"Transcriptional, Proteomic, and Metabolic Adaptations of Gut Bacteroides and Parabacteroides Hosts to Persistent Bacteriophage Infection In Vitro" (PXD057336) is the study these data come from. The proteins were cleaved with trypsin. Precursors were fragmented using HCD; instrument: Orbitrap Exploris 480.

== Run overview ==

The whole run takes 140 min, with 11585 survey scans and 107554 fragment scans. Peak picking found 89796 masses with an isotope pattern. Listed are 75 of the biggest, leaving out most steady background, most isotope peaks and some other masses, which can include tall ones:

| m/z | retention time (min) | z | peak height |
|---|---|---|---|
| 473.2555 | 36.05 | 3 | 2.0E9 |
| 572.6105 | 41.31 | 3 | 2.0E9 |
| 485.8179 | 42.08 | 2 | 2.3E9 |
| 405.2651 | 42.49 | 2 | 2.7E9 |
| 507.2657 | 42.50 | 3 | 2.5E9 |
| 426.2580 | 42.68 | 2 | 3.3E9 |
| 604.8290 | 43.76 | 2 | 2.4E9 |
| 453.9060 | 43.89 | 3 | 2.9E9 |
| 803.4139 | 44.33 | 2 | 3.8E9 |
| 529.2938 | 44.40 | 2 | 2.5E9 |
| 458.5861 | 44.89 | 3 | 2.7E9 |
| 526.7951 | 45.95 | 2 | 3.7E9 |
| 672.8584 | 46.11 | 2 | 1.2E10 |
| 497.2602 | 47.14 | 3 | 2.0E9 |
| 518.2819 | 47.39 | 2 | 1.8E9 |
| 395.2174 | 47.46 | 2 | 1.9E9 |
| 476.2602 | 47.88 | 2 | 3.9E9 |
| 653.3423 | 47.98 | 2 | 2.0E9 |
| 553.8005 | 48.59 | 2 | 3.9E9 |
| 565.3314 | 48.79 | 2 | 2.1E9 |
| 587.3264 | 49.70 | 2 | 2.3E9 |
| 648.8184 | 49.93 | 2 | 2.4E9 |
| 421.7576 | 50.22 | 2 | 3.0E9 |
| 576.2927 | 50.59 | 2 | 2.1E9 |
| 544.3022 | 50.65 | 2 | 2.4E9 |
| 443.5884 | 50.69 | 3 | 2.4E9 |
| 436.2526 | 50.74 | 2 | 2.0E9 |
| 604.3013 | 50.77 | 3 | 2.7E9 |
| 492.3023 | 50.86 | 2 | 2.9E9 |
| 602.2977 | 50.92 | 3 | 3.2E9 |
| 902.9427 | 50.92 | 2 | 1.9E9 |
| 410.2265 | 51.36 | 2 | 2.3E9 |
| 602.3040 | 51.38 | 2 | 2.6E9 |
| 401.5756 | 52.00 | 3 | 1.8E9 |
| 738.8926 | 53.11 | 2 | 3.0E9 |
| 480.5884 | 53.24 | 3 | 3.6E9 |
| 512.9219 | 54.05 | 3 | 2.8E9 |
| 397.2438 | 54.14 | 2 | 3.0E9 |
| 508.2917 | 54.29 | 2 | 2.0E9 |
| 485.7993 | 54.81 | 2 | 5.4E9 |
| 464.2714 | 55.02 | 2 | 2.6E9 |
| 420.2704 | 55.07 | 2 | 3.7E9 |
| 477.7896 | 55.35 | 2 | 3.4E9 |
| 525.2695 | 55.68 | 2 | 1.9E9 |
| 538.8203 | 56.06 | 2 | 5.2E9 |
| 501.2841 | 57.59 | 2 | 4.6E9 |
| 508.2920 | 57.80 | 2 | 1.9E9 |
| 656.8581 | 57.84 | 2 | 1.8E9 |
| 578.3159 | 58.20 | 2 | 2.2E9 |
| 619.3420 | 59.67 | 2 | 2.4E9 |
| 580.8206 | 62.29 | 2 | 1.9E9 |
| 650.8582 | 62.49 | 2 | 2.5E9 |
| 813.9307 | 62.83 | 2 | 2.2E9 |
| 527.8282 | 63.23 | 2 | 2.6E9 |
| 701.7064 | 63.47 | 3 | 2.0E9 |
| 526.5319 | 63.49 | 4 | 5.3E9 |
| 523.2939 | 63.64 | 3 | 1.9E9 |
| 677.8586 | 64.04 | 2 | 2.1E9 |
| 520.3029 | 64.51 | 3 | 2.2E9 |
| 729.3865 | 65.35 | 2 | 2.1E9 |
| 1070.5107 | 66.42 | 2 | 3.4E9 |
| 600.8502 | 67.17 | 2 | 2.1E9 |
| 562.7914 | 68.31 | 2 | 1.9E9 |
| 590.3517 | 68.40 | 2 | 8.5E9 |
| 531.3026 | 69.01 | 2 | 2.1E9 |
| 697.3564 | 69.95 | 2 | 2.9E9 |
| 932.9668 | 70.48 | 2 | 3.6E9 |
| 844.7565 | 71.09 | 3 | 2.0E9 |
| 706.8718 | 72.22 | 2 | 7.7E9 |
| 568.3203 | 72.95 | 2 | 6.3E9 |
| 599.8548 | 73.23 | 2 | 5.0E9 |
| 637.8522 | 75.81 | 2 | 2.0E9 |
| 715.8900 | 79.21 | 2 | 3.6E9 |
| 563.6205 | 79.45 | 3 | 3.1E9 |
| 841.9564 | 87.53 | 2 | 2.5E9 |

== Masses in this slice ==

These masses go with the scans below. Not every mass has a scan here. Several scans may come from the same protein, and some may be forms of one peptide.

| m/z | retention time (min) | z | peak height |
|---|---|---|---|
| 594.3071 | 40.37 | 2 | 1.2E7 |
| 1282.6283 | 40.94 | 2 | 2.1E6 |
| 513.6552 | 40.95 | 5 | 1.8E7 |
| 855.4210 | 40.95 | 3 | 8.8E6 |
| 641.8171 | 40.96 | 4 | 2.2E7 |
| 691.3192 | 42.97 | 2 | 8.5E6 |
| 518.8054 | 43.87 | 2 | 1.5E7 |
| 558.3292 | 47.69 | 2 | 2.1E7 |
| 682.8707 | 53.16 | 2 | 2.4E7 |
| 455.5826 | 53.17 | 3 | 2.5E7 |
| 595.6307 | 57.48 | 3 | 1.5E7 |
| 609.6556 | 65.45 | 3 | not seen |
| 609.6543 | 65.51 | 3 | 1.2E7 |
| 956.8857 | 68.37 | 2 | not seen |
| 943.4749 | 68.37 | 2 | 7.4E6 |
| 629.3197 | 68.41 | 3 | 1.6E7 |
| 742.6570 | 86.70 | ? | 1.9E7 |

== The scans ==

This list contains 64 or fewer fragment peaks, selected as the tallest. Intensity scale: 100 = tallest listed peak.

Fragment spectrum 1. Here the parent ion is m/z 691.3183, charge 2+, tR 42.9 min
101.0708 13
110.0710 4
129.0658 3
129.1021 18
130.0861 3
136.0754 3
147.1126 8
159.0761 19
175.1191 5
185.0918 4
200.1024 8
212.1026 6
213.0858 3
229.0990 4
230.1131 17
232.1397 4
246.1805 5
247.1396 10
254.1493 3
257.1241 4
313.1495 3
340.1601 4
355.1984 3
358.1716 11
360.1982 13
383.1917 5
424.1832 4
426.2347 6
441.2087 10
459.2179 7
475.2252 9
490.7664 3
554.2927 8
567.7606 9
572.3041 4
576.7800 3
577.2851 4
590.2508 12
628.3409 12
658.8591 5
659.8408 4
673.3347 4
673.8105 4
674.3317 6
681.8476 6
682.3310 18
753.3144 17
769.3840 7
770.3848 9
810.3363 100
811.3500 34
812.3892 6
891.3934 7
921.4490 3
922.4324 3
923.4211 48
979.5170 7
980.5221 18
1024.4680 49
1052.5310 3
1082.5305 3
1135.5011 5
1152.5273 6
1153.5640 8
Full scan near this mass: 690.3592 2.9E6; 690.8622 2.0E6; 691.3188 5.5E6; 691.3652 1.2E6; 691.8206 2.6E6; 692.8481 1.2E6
What each peak is:
* 101.0708 = Imm-Q
* 129.0658 = internal-GA
* 136.0754 = Imm-Y
* 159.0761 = b2
* 175.1191 = y1
* 200.1024 = internal-AQ
* 212.1026 = b3-H2O
* 230.1131 = b3
* 232.1397 = y2
* 257.1241 = internal-GAQ
* 340.1601 = b4-H2O
* 358.1716 = b4
* 360.1982 = y3
* 441.2087 = b5-H2O
* 459.2179 = b5
* 475.2252 = y4
* 554.2927 = b6-H2O
* 567.7606 = y10-H2O 2+
* 572.3041 = b6
* 590.2508 = y5
* 753.3144 = y6
* 810.3363 = y7
* 923.4211 = y8
* 1024.4680 = y9
* 1135.5011 = y10-NH3
* 1152.5273 = y10
Peptide: TGAQTLGYDDQGR [very high, 99%]

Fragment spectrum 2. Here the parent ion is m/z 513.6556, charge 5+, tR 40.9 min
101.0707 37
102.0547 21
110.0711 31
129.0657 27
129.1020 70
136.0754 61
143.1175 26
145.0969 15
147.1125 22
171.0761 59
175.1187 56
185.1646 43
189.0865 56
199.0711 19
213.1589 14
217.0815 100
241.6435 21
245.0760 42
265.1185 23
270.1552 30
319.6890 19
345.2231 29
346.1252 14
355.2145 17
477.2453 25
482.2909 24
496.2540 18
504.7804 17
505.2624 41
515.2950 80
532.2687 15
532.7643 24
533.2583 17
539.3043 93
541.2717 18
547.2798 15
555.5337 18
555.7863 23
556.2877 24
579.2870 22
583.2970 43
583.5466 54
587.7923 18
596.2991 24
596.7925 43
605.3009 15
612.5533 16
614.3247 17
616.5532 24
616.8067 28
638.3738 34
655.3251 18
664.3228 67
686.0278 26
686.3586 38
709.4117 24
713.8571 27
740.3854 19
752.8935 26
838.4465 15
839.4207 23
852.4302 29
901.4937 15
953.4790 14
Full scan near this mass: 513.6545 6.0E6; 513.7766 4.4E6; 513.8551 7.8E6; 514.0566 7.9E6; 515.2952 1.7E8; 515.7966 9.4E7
What each peak is:
* 101.0707 = Imm-Q
* 102.0547 = Imm-E
* 110.0711 = Imm-H
* 136.0754 = Imm-Y
* 175.1187 = y1
* 189.0865 = a2
* 199.0711 = b2-H2O
* 217.0815 = b2
* 241.6435 = y4 2+
* 245.0760 = internal-DE
* 270.1552 = y5 2+
* 319.6890 = y6 2+
* 345.2231 = y3
* 346.1252 = b3
* 355.2145 = y7 2+
* 477.2453 = y9 2+
* 482.2909 = y4
* 532.2687 = y10-H2O 2+
* 532.7643 = y10-NH3 2+
* 539.3043 = y5
* 541.2717 = y10 2+
* 596.2991 = y11-H2O 2+
* 596.7925 = y11-NH3 2+
* 605.3009 = y11 2+
* 614.3247 = y17 3+
* 638.3738 = y6
* 686.0278 = y19 3+
* 686.3586 = y19 3+ isotope
* 709.4117 = y7
* 740.3854 = y20 3+
* 752.8935 = y14 2+
* 838.4465 = y8
* 953.4790 = y9
Peptide: TDEYSQAHKPVVQQDEAVGHAVR [very high, 99%]

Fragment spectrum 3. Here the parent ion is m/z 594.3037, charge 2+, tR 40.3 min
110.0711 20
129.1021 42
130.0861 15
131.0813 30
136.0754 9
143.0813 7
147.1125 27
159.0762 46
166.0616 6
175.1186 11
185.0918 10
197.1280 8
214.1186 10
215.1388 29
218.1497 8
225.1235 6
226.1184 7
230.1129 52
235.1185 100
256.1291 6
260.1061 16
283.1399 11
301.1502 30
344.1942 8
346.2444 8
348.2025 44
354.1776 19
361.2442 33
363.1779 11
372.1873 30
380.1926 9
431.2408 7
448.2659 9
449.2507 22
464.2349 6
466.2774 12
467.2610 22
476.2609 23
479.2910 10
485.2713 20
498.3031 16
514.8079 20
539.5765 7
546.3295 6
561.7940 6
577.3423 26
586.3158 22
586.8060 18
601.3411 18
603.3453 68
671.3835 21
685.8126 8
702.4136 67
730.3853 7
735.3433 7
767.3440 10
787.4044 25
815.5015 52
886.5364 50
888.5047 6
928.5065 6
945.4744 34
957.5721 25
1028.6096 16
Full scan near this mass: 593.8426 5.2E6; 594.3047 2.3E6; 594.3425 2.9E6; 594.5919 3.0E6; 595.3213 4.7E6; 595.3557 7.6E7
What each peak is:
* 175.1186 = y1
* 215.1388 = a2
* 225.1235 = b2-H2O
* 464.2349 = y9-H2O 2+
* 601.3411 = y5
* 730.3853 = y6
* 787.4044 = y7
* 945.4744 = y9
Peptide: EIGTGEGQQIR [high, 90%]
Probably co-isolated: SAAAALVGAEKAK [z=2] - y1 147.1125, b2 159.0762, y2 218.1497, b3 230.1129, b4 301.1502, y3 346.2444, b5 372.1873, b6 485.2713, y6 603.3453, y7 702.4136, y8 815.5015, y9 886.5364, y10 957.5721, y11 1028.6096

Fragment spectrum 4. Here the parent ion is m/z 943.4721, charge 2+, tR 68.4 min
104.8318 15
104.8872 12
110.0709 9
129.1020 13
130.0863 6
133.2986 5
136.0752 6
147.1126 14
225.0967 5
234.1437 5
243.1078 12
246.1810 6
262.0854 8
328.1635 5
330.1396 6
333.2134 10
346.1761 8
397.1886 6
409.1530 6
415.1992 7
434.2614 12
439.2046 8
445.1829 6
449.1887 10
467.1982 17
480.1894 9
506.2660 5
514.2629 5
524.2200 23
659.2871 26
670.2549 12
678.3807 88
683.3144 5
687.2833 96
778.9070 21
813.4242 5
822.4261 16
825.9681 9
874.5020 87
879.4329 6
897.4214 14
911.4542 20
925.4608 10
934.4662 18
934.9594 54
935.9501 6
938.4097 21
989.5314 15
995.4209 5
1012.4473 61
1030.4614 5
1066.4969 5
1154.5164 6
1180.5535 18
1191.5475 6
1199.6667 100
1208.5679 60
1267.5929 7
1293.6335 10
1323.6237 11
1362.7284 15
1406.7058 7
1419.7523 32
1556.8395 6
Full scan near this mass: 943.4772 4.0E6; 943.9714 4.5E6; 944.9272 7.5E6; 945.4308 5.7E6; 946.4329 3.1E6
What each peak is:
* 110.0709 = Imm-H
* 129.1020 = y1-H2O
* 130.0863 = y1-NH3
* 136.0752 = Imm-Y
* 147.1126 = y1
* 225.0967 = b2-H2O
* 243.1078 = b2
* 246.1810 = y2
* 328.1635 = internal-PFT-H2O
* 330.1396 = b3
* 333.2134 = y3
* 346.1761 = internal-PFT
* 434.2614 = y4
* 439.2046 = a4
* 445.1829 = internal-SHGY
* 449.1887 = b4-H2O
* 467.1982 = b4
* 524.2200 = b5
* 659.2871 = a6
* 670.2549 = b6-NH3
* 678.3807 = y6
* 687.2833 = b6
* 778.9070 = y14 2+
* 813.4242 = y15-H2O 2+
* 822.4261 = y15 2+
* 874.5020 = y8
* 897.4214 = b8
* 934.4662 = p-H2O 2+
* 934.9594 = p-NH3 2+
* 989.5314 = y9
* 995.4209 = b9-NH3
* 1012.4473 = b9
* 1191.5475 = b11-NH3
* 1199.6667 = y11
* 1208.5679 = b11
* 1362.7284 = y12
* 1419.7523 = y13
Peptide: NQSHGYPIDPVPFTSVK [very high, 99%]

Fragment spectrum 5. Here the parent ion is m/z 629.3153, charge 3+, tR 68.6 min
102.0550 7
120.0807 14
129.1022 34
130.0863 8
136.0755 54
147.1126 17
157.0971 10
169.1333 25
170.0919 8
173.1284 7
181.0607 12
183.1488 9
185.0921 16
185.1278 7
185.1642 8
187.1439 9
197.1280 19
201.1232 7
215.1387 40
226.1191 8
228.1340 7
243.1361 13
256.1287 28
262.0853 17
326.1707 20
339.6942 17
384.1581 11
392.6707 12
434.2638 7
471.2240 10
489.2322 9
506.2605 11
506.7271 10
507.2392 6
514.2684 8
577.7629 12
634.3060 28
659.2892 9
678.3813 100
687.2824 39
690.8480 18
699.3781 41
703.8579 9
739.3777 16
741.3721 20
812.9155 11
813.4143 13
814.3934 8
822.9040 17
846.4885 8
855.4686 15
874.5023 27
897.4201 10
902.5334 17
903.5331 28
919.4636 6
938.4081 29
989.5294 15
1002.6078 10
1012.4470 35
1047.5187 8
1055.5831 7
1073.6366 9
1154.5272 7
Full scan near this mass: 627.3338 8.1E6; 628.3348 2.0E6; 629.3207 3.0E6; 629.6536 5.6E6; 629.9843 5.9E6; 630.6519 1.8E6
The same neutral mass as scan 4, at another charge and at about the same time. Shared peaks include scan 4's b6, b8, b9, y1, y4, y6, y8 and y9.
What each peak is:
* 120.0807 = Imm-F
* 129.1022 = y1-H2O
* 130.0863 = y1-NH3
* 136.0755 = Imm-Y
* 147.1126 = y1
* 326.1707 = internal-PID
* 339.6942 = y6 2+
* 384.1581 = b7-NH3 2+
* 392.6707 = b7 2+
* 434.2638 = y4
* 489.2322 = internal-YPID
* 506.7271 = b9 2+
* 659.2892 = a6
* 678.3813 = y6
* 687.2824 = b6
* 813.4143 = y15-H2O 2+
* 874.5023 = y8
* 897.4201 = b8
* 989.5294 = y9
* 1012.4470 = b9
Peptide: NQSHGYPIDPVPFTSVK [high, 90%]

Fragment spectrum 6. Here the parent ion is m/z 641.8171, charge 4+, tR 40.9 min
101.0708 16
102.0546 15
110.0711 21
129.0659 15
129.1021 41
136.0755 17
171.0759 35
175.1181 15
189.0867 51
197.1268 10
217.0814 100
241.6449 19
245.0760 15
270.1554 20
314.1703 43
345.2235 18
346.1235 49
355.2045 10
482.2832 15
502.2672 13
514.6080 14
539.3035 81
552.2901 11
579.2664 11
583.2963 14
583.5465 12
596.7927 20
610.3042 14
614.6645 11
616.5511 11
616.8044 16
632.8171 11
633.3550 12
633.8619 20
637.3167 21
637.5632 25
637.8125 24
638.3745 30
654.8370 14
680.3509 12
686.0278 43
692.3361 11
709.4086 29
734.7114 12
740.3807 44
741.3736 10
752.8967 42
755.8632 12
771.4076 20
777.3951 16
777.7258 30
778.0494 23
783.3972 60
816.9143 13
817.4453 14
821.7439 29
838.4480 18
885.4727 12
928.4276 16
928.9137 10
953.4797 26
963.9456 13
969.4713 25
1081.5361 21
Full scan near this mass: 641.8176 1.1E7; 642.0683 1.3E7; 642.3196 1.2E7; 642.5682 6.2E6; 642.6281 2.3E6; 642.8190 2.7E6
Same neutral mass as scan 2, at another charge and at about the same time. Shared peaks include that scan's y6, y7, y7 2+, y8, y9, y14 2+, y19 3+ and y20 3+.
What each peak is:
* 101.0708 = Imm-Q
* 102.0546 = Imm-E
* 110.0711 = Imm-H
* 136.0755 = Imm-Y
* 175.1181 = y1
* 189.0867 = a2
* 197.1268 = internal-PV
* 217.0814 = b2
* 241.6449 = y4 2+
* 245.0760 = internal-DE
* 270.1554 = y5 2+
* 345.2235 = y3
* 346.1235 = b3
* 355.2045 = y7 2+
* 482.2832 = y4
* 502.2672 = y14 3+
* 539.3035 = y5
* 579.2664 = b10 2+
* 596.7927 = y11-NH3 2+
* 616.5511 = y22 4+
* 616.8044 = y22 4+ isotope
* 637.3167 = p-H2O 4+
* 637.5632 = p-NH3 4+
* 637.8125 = p-NH3 4+ isotope
* 638.3745 = y6
* 654.8370 = y12 2+
* 686.0278 = y19 3+
* 709.4086 = y7
* 740.3807 = y20 3+
* 752.8967 = y14 2+
* 783.3972 = y21 3+
* 821.7439 = y22 3+
* 838.4480 = y8
* 885.4727 = y16 2+
* 928.4276 = b16 2+
* 953.4797 = y9
* 963.9456 = b17 2+
* 1081.5361 = y10
Peptide: TDEYSQAHKPVVQQDEAVGHAVR [very high, 99%]

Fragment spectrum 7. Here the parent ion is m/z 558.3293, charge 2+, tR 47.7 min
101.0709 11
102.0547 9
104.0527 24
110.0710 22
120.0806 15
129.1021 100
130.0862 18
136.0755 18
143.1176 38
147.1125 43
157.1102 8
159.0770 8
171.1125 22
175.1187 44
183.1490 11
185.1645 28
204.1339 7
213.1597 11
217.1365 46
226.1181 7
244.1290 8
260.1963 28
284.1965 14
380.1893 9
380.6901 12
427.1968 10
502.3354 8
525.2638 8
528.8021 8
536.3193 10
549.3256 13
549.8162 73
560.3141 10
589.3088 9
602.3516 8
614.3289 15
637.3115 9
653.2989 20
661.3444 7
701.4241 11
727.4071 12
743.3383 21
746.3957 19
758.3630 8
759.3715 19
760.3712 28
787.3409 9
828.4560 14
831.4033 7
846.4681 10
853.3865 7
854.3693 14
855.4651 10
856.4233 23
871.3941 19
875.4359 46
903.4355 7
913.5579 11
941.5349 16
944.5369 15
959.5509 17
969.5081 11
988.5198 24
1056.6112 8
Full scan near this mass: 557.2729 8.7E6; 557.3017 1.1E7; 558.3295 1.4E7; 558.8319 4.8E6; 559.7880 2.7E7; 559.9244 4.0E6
What each peak is:
* 102.0547 = Imm-E
* 175.1187 = y1
* 502.3354 = y4
* 549.3256 = p-H2O 2+
* 549.8162 = p-NH3 2+
* 614.3289 = b6
* 727.4071 = b7
* 828.4560 = b8
* 846.4681 = y8
* 941.5349 = b9
* 959.5509 = y9
Peptide: RLGASEITLR [very high, 99%]

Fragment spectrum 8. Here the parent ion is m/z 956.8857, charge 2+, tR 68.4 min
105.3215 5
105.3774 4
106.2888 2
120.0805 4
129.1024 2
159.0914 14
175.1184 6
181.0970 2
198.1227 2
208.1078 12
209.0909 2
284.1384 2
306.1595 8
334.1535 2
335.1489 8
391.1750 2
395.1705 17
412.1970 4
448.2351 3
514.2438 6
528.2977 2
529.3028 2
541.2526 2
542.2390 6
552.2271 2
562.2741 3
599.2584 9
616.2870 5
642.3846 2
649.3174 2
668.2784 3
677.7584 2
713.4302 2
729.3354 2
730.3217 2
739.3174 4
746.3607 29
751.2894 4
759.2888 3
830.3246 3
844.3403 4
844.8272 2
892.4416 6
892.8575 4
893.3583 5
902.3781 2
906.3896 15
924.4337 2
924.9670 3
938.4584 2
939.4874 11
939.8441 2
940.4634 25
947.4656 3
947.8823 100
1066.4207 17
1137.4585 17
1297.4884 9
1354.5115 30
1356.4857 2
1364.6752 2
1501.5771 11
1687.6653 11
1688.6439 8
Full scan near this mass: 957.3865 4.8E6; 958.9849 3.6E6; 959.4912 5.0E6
What each peak is:
* 120.0805 = Imm-F
* 159.0914 = Imm-W
* 175.1184 = y1
* 198.1227 = a2
* 208.1078 = b2-H2O
* 209.0909 = b2-NH3
* 284.1384 = internal-PW
* 306.1595 = internal-WF-CO
* 334.1535 = internal-WF
* 335.1489 = y2
* 391.1750 = internal-WFG
* 395.1705 = b3-NH3
* 412.1970 = b3
* 448.2351 = y3
* 541.2526 = b4-H2O
* 542.2390 = b4-NH3
* 562.2741 = y4
* 599.2584 = b5-NH3
* 616.2870 = b5
* 677.7584 = y11 2+
* 729.3354 = y6-NH3
* 746.3607 = y6
* 751.2894 = y12 2+
* 759.2888 = b6-NH3
* 830.3246 = b7-NH3
* 892.8575 = y14 2+
* 893.3583 = y14 2+ isotope
* 906.3896 = y7
* 947.8823 = p-H2O 2+
* 1066.4207 = y8
* 1137.4585 = y9
* 1297.4884 = y10
* 1354.5115 = y11
* 1501.5771 = y12
* 1687.6653 = y13
Peptide: QPWFGC[Carbamidomethyl]AC[Carbamidomethyl]C[Carbamidomethyl]PSNIC[Carbamidomethyl]R [very high, 99%]

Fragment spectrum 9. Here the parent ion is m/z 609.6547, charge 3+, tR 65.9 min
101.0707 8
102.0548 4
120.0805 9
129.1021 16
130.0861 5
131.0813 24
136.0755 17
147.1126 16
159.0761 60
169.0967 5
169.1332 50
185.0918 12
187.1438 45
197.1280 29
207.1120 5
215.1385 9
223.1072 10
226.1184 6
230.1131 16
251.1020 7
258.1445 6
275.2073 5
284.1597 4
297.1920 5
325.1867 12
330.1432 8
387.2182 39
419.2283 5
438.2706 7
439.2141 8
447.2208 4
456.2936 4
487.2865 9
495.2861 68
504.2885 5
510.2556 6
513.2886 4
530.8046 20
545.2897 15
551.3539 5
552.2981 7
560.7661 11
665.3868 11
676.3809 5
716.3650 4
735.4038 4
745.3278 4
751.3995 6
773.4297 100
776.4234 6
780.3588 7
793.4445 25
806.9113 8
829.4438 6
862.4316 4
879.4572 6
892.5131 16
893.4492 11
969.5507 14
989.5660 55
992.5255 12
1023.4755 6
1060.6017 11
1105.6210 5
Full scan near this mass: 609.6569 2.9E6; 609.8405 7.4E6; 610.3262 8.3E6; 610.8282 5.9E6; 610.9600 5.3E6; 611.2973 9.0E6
What each peak is:
* 101.0707 = Imm-Q
* 102.0548 = Imm-E
* 129.1021 = y1-H2O
* 130.0861 = y1-NH3
* 136.0755 = Imm-Y
* 147.1126 = y1
* 187.1438 = a2
* 197.1280 = b2-H2O
* 215.1385 = b2
* 275.2073 = y2
* 487.2865 = y4
* 751.3995 = y6
* 806.9113 = y14 2+
* 862.4316 = y7-NH3
* 879.4572 = y7
* 1105.6210 = y9
Peptide: TIEGASYLLQTYPDKK [very high, 99%]
Probably co-isolated: YSPVPGYPALR [z=2] - b2 251.1020, b4 447.2208, y4 456.2936, y6 676.3809, y7 773.4297, y9 969.5507

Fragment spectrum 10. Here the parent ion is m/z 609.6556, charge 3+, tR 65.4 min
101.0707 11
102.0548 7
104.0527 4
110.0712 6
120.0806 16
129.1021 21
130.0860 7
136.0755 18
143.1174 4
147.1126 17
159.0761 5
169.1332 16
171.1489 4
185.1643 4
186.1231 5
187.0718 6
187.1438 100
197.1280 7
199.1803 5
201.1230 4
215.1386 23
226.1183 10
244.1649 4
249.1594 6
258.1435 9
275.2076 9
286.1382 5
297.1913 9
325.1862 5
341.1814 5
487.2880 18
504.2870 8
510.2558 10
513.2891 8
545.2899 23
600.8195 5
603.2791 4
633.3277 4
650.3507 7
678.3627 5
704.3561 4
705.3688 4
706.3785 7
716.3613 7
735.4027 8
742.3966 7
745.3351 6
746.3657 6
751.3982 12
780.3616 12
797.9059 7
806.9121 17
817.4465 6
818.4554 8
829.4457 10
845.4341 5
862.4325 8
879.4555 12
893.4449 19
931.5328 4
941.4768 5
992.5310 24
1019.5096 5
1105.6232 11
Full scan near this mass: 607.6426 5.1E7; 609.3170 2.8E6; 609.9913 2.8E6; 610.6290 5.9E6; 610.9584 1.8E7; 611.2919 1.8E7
Same precursor as scan 9 and at about the same time. Shared peaks include scan 9's b2, y1, y2, y4, y6, y7, y9 and y14 2+.
What each peak is:
* 101.0707 = Imm-Q
* 102.0548 = Imm-E
* 129.1021 = y1-H2O
* 130.0860 = y1-NH3
* 136.0755 = Imm-Y
* 147.1126 = y1
* 159.0761 = internal-AS
* 187.0718 = internal-EG
* 187.1438 = a2
* 197.1280 = b2-H2O
* 215.1386 = b2
* 275.2076 = y2
* 341.1814 = internal-PDK
* 487.2880 = y4
* 633.3277 = y5-NH3
* 650.3507 = y5
* 678.3627 = y11 2+
* 705.3688 = y12-NH3 2+
* 742.3966 = y13 2+
* 751.3982 = y6
* 797.9059 = y14-H2O 2+
* 806.9121 = y14 2+
* 862.4325 = y7-NH3
* 879.4555 = y7
* 992.5310 = y8
* 1105.6232 = y9
Peptide: TIEGASYLLQTYPDKK [very high, 99%]

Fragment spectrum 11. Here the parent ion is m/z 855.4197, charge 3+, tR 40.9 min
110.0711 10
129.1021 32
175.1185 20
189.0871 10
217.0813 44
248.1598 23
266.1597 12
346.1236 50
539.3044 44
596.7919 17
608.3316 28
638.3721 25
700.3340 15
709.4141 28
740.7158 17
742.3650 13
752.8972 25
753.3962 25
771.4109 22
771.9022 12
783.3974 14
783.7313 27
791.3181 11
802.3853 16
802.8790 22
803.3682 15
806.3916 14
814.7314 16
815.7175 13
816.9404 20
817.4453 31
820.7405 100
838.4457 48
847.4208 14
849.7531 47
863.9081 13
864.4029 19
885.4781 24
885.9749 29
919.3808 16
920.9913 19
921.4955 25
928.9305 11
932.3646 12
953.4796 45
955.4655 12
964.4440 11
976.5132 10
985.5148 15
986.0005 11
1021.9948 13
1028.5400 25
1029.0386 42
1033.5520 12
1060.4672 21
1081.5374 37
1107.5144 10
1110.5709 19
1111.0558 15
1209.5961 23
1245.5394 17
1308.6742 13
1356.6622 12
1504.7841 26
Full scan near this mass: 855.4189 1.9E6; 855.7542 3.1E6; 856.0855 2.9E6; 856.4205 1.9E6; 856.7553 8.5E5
Same neutral mass as scan 6, in a different charge state and at about the same time. Recurring here: scan 6's y6, y7, y8, y9, y10, y14 2+, y16 2+ and y21 3+.
What each peak is:
* 110.0711 = Imm-H
* 175.1185 = y1
* 189.0871 = a2
* 217.0813 = b2
* 266.1597 = internal-HK
* 346.1236 = b3
* 539.3044 = y5
* 596.7919 = y11-NH3 2+
* 638.3721 = y6
* 709.4141 = y7
* 742.3650 = b13 2+
* 752.8972 = y14 2+
* 753.3962 = y14 2+ isotope
* 783.3974 = y21 3+
* 783.7313 = y21 3+ isotope
* 806.3916 = b14 2+
* 816.9404 = y15 2+
* 817.4453 = y15 2+ isotope
* 838.4457 = y8
* 849.7531 = p-NH3 3+
* 863.9081 = b15 2+
* 864.4029 = b15 2+ isotope
* 885.4781 = y16 2+
* 885.9749 = y16 2+ isotope
* 920.9913 = y17 2+
* 921.4955 = y17 2+ isotope
* 932.3646 = b8
* 953.4796 = y9
* 976.5132 = y18-NH3 2+
* 1028.5400 = y19 2+
* 1029.0386 = y19 2+ isotope
* 1060.4672 = b9
* 1081.5374 = y10
* 1209.5961 = y11
* 1308.6742 = y12
* 1504.7841 = y14
Peptide: TDEYSQAHKPVVQQDEAVGHAVR [very high, 99%]

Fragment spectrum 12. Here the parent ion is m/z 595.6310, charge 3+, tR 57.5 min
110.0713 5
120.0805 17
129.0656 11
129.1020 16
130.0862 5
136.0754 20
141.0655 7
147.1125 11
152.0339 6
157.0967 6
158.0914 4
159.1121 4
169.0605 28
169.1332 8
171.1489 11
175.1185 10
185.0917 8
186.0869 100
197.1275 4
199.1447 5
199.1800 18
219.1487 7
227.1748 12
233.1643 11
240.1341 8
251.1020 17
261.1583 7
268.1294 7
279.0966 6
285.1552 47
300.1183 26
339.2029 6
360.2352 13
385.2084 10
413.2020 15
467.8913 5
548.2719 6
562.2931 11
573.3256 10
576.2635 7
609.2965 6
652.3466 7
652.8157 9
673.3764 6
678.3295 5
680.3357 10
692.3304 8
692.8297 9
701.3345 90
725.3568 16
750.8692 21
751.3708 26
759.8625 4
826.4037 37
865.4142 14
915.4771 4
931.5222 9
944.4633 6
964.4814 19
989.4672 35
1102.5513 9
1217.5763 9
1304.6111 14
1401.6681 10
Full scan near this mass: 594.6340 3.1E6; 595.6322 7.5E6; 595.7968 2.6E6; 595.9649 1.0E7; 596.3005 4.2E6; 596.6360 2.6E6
What each peak is:
* 136.0754 = Imm-Y
* 157.0967 = internal-PS-CO
* 158.0914 = a2
* 169.0605 = b2-NH3
* 169.1332 = internal-VP-CO
* 171.1489 = internal-VV-CO
* 175.1185 = y1
* 185.0917 = internal-PS
* 186.0869 = b2
* 197.1275 = internal-VP
* 199.1447 = internal-VV
* 251.1020 = internal-YS
* 268.1294 = b3-NH3
* 285.1552 = b3
* 300.1183 = internal-PSD
* 360.2352 = y3
* 413.2020 = internal-PSDL
* 562.2931 = y5
* 576.2635 = internal-PSDLY
* 609.2965 = y10 2+
* 692.3304 = y12-H2O 2+
* 692.8297 = y12-H2O 2+ isotope
* 701.3345 = y12 2+
* 725.3568 = y6
* 750.8692 = y13 2+
* 826.4037 = y7
* 989.4672 = y8
* 1102.5513 = y9
* 1217.5763 = y10
* 1304.6111 = y11
* 1401.6681 = y12
Peptide: GQVVPSDLYTYSDGKR [very high, 99%]
Probably co-isolated: LIVNAGGEYVR [z=2] - b2 227.1748, y6 680.3357, y7 751.3708, y8 865.4142, y9 964.4814

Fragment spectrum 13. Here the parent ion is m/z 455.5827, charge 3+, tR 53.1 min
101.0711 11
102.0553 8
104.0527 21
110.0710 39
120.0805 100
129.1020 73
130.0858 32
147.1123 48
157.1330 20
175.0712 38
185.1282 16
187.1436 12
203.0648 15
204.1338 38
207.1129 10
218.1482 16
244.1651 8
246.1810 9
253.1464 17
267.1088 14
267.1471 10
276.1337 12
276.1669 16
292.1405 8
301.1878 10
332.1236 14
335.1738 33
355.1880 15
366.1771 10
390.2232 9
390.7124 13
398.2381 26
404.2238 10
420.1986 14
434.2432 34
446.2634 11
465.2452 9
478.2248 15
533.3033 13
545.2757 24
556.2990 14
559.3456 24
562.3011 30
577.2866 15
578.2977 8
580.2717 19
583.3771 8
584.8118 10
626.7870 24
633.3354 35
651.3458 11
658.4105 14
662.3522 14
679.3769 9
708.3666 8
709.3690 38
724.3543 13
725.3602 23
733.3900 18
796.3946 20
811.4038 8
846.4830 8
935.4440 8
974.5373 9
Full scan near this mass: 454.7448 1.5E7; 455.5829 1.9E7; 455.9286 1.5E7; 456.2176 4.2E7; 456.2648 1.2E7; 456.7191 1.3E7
What each peak is:
* 101.0711 = Imm-Q
* 102.0553 = Imm-E
* 104.0527 = Imm-M
* 110.0710 = Imm-H
* 129.1020 = y1-H2O
* 130.0858 = y1-NH3
* 147.1123 = y1
* 218.1482 = y2
* 292.1405 = internal-PGH
* 420.1986 = internal-PGHQ
* 533.3033 = y5
* 556.2990 = y10 2+
* 584.8118 = y11 2+
* 633.3354 = y12 2+
* 662.3522 = y6
* 733.3900 = y7
* 846.4830 = y8
* 974.5373 = y9
Peptide: VPGHQIAEMALAK [very high, 99%]
Probably co-isolated: HEVVDKVIEAVK [z=3] - y2 246.1810, b2 267.1088, b3 366.1771, y4 446.2634, b4 465.2452, y5 559.3456, b5 580.2717, y6 658.4105, b6 708.3666

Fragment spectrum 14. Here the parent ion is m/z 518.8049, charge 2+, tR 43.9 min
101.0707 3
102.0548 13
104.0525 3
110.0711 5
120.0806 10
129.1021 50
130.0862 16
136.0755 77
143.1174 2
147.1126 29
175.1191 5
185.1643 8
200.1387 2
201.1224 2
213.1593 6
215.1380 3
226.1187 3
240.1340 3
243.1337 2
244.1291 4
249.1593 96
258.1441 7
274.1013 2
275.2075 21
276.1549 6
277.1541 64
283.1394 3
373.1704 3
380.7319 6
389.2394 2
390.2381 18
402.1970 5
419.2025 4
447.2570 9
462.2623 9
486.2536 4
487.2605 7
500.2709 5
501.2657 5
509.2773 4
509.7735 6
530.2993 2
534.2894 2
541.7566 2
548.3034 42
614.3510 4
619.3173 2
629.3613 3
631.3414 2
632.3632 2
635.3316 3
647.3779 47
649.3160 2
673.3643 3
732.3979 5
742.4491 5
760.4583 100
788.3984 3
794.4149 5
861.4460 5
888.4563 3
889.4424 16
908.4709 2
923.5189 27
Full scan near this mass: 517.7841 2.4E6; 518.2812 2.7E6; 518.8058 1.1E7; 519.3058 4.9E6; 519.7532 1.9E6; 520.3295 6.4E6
What each peak is:
* 129.1021 = y1-H2O
* 130.0862 = y1-NH3
* 136.0755 = Imm-Y
* 147.1126 = y1
* 185.1643 = internal-LV-CO
* 201.1224 = internal-VT
* 213.1593 = internal-LV
* 240.1340 = internal-VTG-H2O
* 244.1291 = internal-DK
* 249.1593 = a2
* 258.1441 = internal-VTG
* 274.1013 = internal-TGD
* 275.2075 = y2
* 277.1541 = b2
* 373.1704 = internal-VTGD
* 380.7319 = y7 2+
* 390.2381 = b3
* 402.1970 = internal-TGDK
* 447.2570 = y4
* 462.2623 = y8 2+
* 548.3034 = y5
* 629.3613 = b6-H2O
* 647.3779 = b6
* 742.4491 = y7-H2O
* 760.4583 = y7
* 923.5189 = y8
Peptide: LYLVTGDKK [very high, 99%]

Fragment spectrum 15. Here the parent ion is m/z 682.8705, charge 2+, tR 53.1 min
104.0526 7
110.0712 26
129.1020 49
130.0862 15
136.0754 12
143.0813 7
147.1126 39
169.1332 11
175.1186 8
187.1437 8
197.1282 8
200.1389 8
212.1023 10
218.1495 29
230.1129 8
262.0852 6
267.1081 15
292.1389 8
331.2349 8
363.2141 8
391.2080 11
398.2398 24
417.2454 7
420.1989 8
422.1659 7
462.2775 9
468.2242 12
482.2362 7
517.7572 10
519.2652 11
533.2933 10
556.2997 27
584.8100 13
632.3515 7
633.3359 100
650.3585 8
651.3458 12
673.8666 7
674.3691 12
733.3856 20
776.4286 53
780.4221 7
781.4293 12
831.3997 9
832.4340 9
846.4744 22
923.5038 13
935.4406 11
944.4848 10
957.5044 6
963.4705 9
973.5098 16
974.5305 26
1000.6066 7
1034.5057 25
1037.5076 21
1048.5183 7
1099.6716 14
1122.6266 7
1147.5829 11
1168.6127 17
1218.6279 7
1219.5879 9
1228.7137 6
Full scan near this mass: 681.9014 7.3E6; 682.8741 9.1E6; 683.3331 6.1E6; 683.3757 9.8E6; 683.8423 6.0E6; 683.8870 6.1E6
The same neutral mass as scan 13, in a different charge state and at about the same time. Recurring here: that scan's y1, y2, y7, y8, y9, y10 2+, y11 2+ and y12 2+.
What each peak is:
* 104.0526 = Imm-M
* 110.0712 = Imm-H
* 129.1020 = y1-H2O
* 130.0862 = y1-NH3
* 147.1126 = y1
* 169.1332 = a2
* 197.1282 = b2
* 200.1389 = y2-H2O
* 218.1495 = y2
* 292.1389 = internal-PGH
* 331.2349 = y3
* 363.2141 = a4
* 391.2080 = b4
* 420.1989 = internal-PGHQ
* 482.2362 = b9 2+
* 517.7572 = b10 2+
* 519.2652 = b5
* 556.2997 = y10 2+
* 584.8100 = y11 2+
* 632.3515 = b6
* 633.3359 = y12 2+
* 673.8666 = p-H2O 2+
* 733.3856 = y7
* 832.4340 = b8
* 846.4744 = y8
* 957.5044 = y9-NH3
* 963.4705 = b9
* 974.5305 = y9
* 1034.5057 = b10
* 1147.5829 = b11
* 1168.6127 = y11
* 1218.6279 = b12
Peptide: VPGHQIAEMALAK [very high, 99%]

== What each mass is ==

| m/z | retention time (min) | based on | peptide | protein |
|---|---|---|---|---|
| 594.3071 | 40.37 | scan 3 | EIGTGEGQQIR | Non-reducing end beta-L-arabinofuranosidase (A0A6N2X948) |
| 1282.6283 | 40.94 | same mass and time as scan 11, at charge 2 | TDEYSQAHKPVVQQDEAVGHAVR | Non-reducing end beta-L-arabinofuranosidase (A0A6N2X948) |
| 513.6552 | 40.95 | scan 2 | TDEYSQAHKPVVQQDEAVGHAVR | Non-reducing end beta-L-arabinofuranosidase (A0A6N2X948) |
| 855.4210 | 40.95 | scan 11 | TDEYSQAHKPVVQQDEAVGHAVR | Non-reducing end beta-L-arabinofuranosidase (A0A6N2X948) |
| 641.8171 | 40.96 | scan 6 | TDEYSQAHKPVVQQDEAVGHAVR | Non-reducing end beta-L-arabinofuranosidase (A0A6N2X948) |
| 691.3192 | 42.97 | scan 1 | TGAQTLGYDDQGR | Non-reducing end beta-L-arabinofuranosidase (A0A6N2X948) |
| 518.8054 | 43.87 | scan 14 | LYLVTGDKK | Non-reducing end beta-L-arabinofuranosidase (A0A6N2X948) |
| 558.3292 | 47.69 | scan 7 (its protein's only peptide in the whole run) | RLGASEITLR | rpiA (rests on one peptide) |
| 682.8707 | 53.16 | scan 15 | VPGHQIAEMALAK | Non-reducing end beta-L-arabinofuranosidase (A0A6N2X948) |
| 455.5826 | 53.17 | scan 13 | VPGHQIAEMALAK | Non-reducing end beta-L-arabinofuranosidase (A0A6N2X948) |
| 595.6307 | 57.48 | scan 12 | GQVVPSDLYTYSDGKR | Non-reducing end beta-L-arabinofuranosidase (A0A6N2X948) |
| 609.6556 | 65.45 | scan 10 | TIEGASYLLQTYPDKK | Non-reducing end beta-L-arabinofuranosidase (A0A6N2X948) |
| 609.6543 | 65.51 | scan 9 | TIEGASYLLQTYPDKK | Non-reducing end beta-L-arabinofuranosidase (A0A6N2X948) |
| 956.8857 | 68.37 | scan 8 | QPWFGC[Carbamidomethyl]AC[Carbamidomethyl]C[Carbamidomethyl]PSNIC[Carbamidomethyl]R | Non-reducing end beta-L-arabinofuranosidase (A0A6N2X948) |
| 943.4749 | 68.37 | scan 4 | NQSHGYPIDPVPFTSVK | Non-reducing end beta-L-arabinofuranosidase (A0A6N2X948) |
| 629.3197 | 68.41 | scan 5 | NQSHGYPIDPVPFTSVK | Non-reducing end beta-L-arabinofuranosidase (A0A6N2X948) |
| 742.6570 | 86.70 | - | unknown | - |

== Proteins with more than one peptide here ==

- Scans 1, 2, 3, 4, 5, 6, 8, 9, 10, 11, 12, 13, 14 and 15: 9 peptides of Non-reducing end beta-L-arabinofuranosidase (hypBA1_1, A0A6N2X948, Bacteroides intestinalis). These scans cover residues 23-39, 98-113, 201-233, 251-273, 399-413, 487-502 and 607-619 of its 801 residues.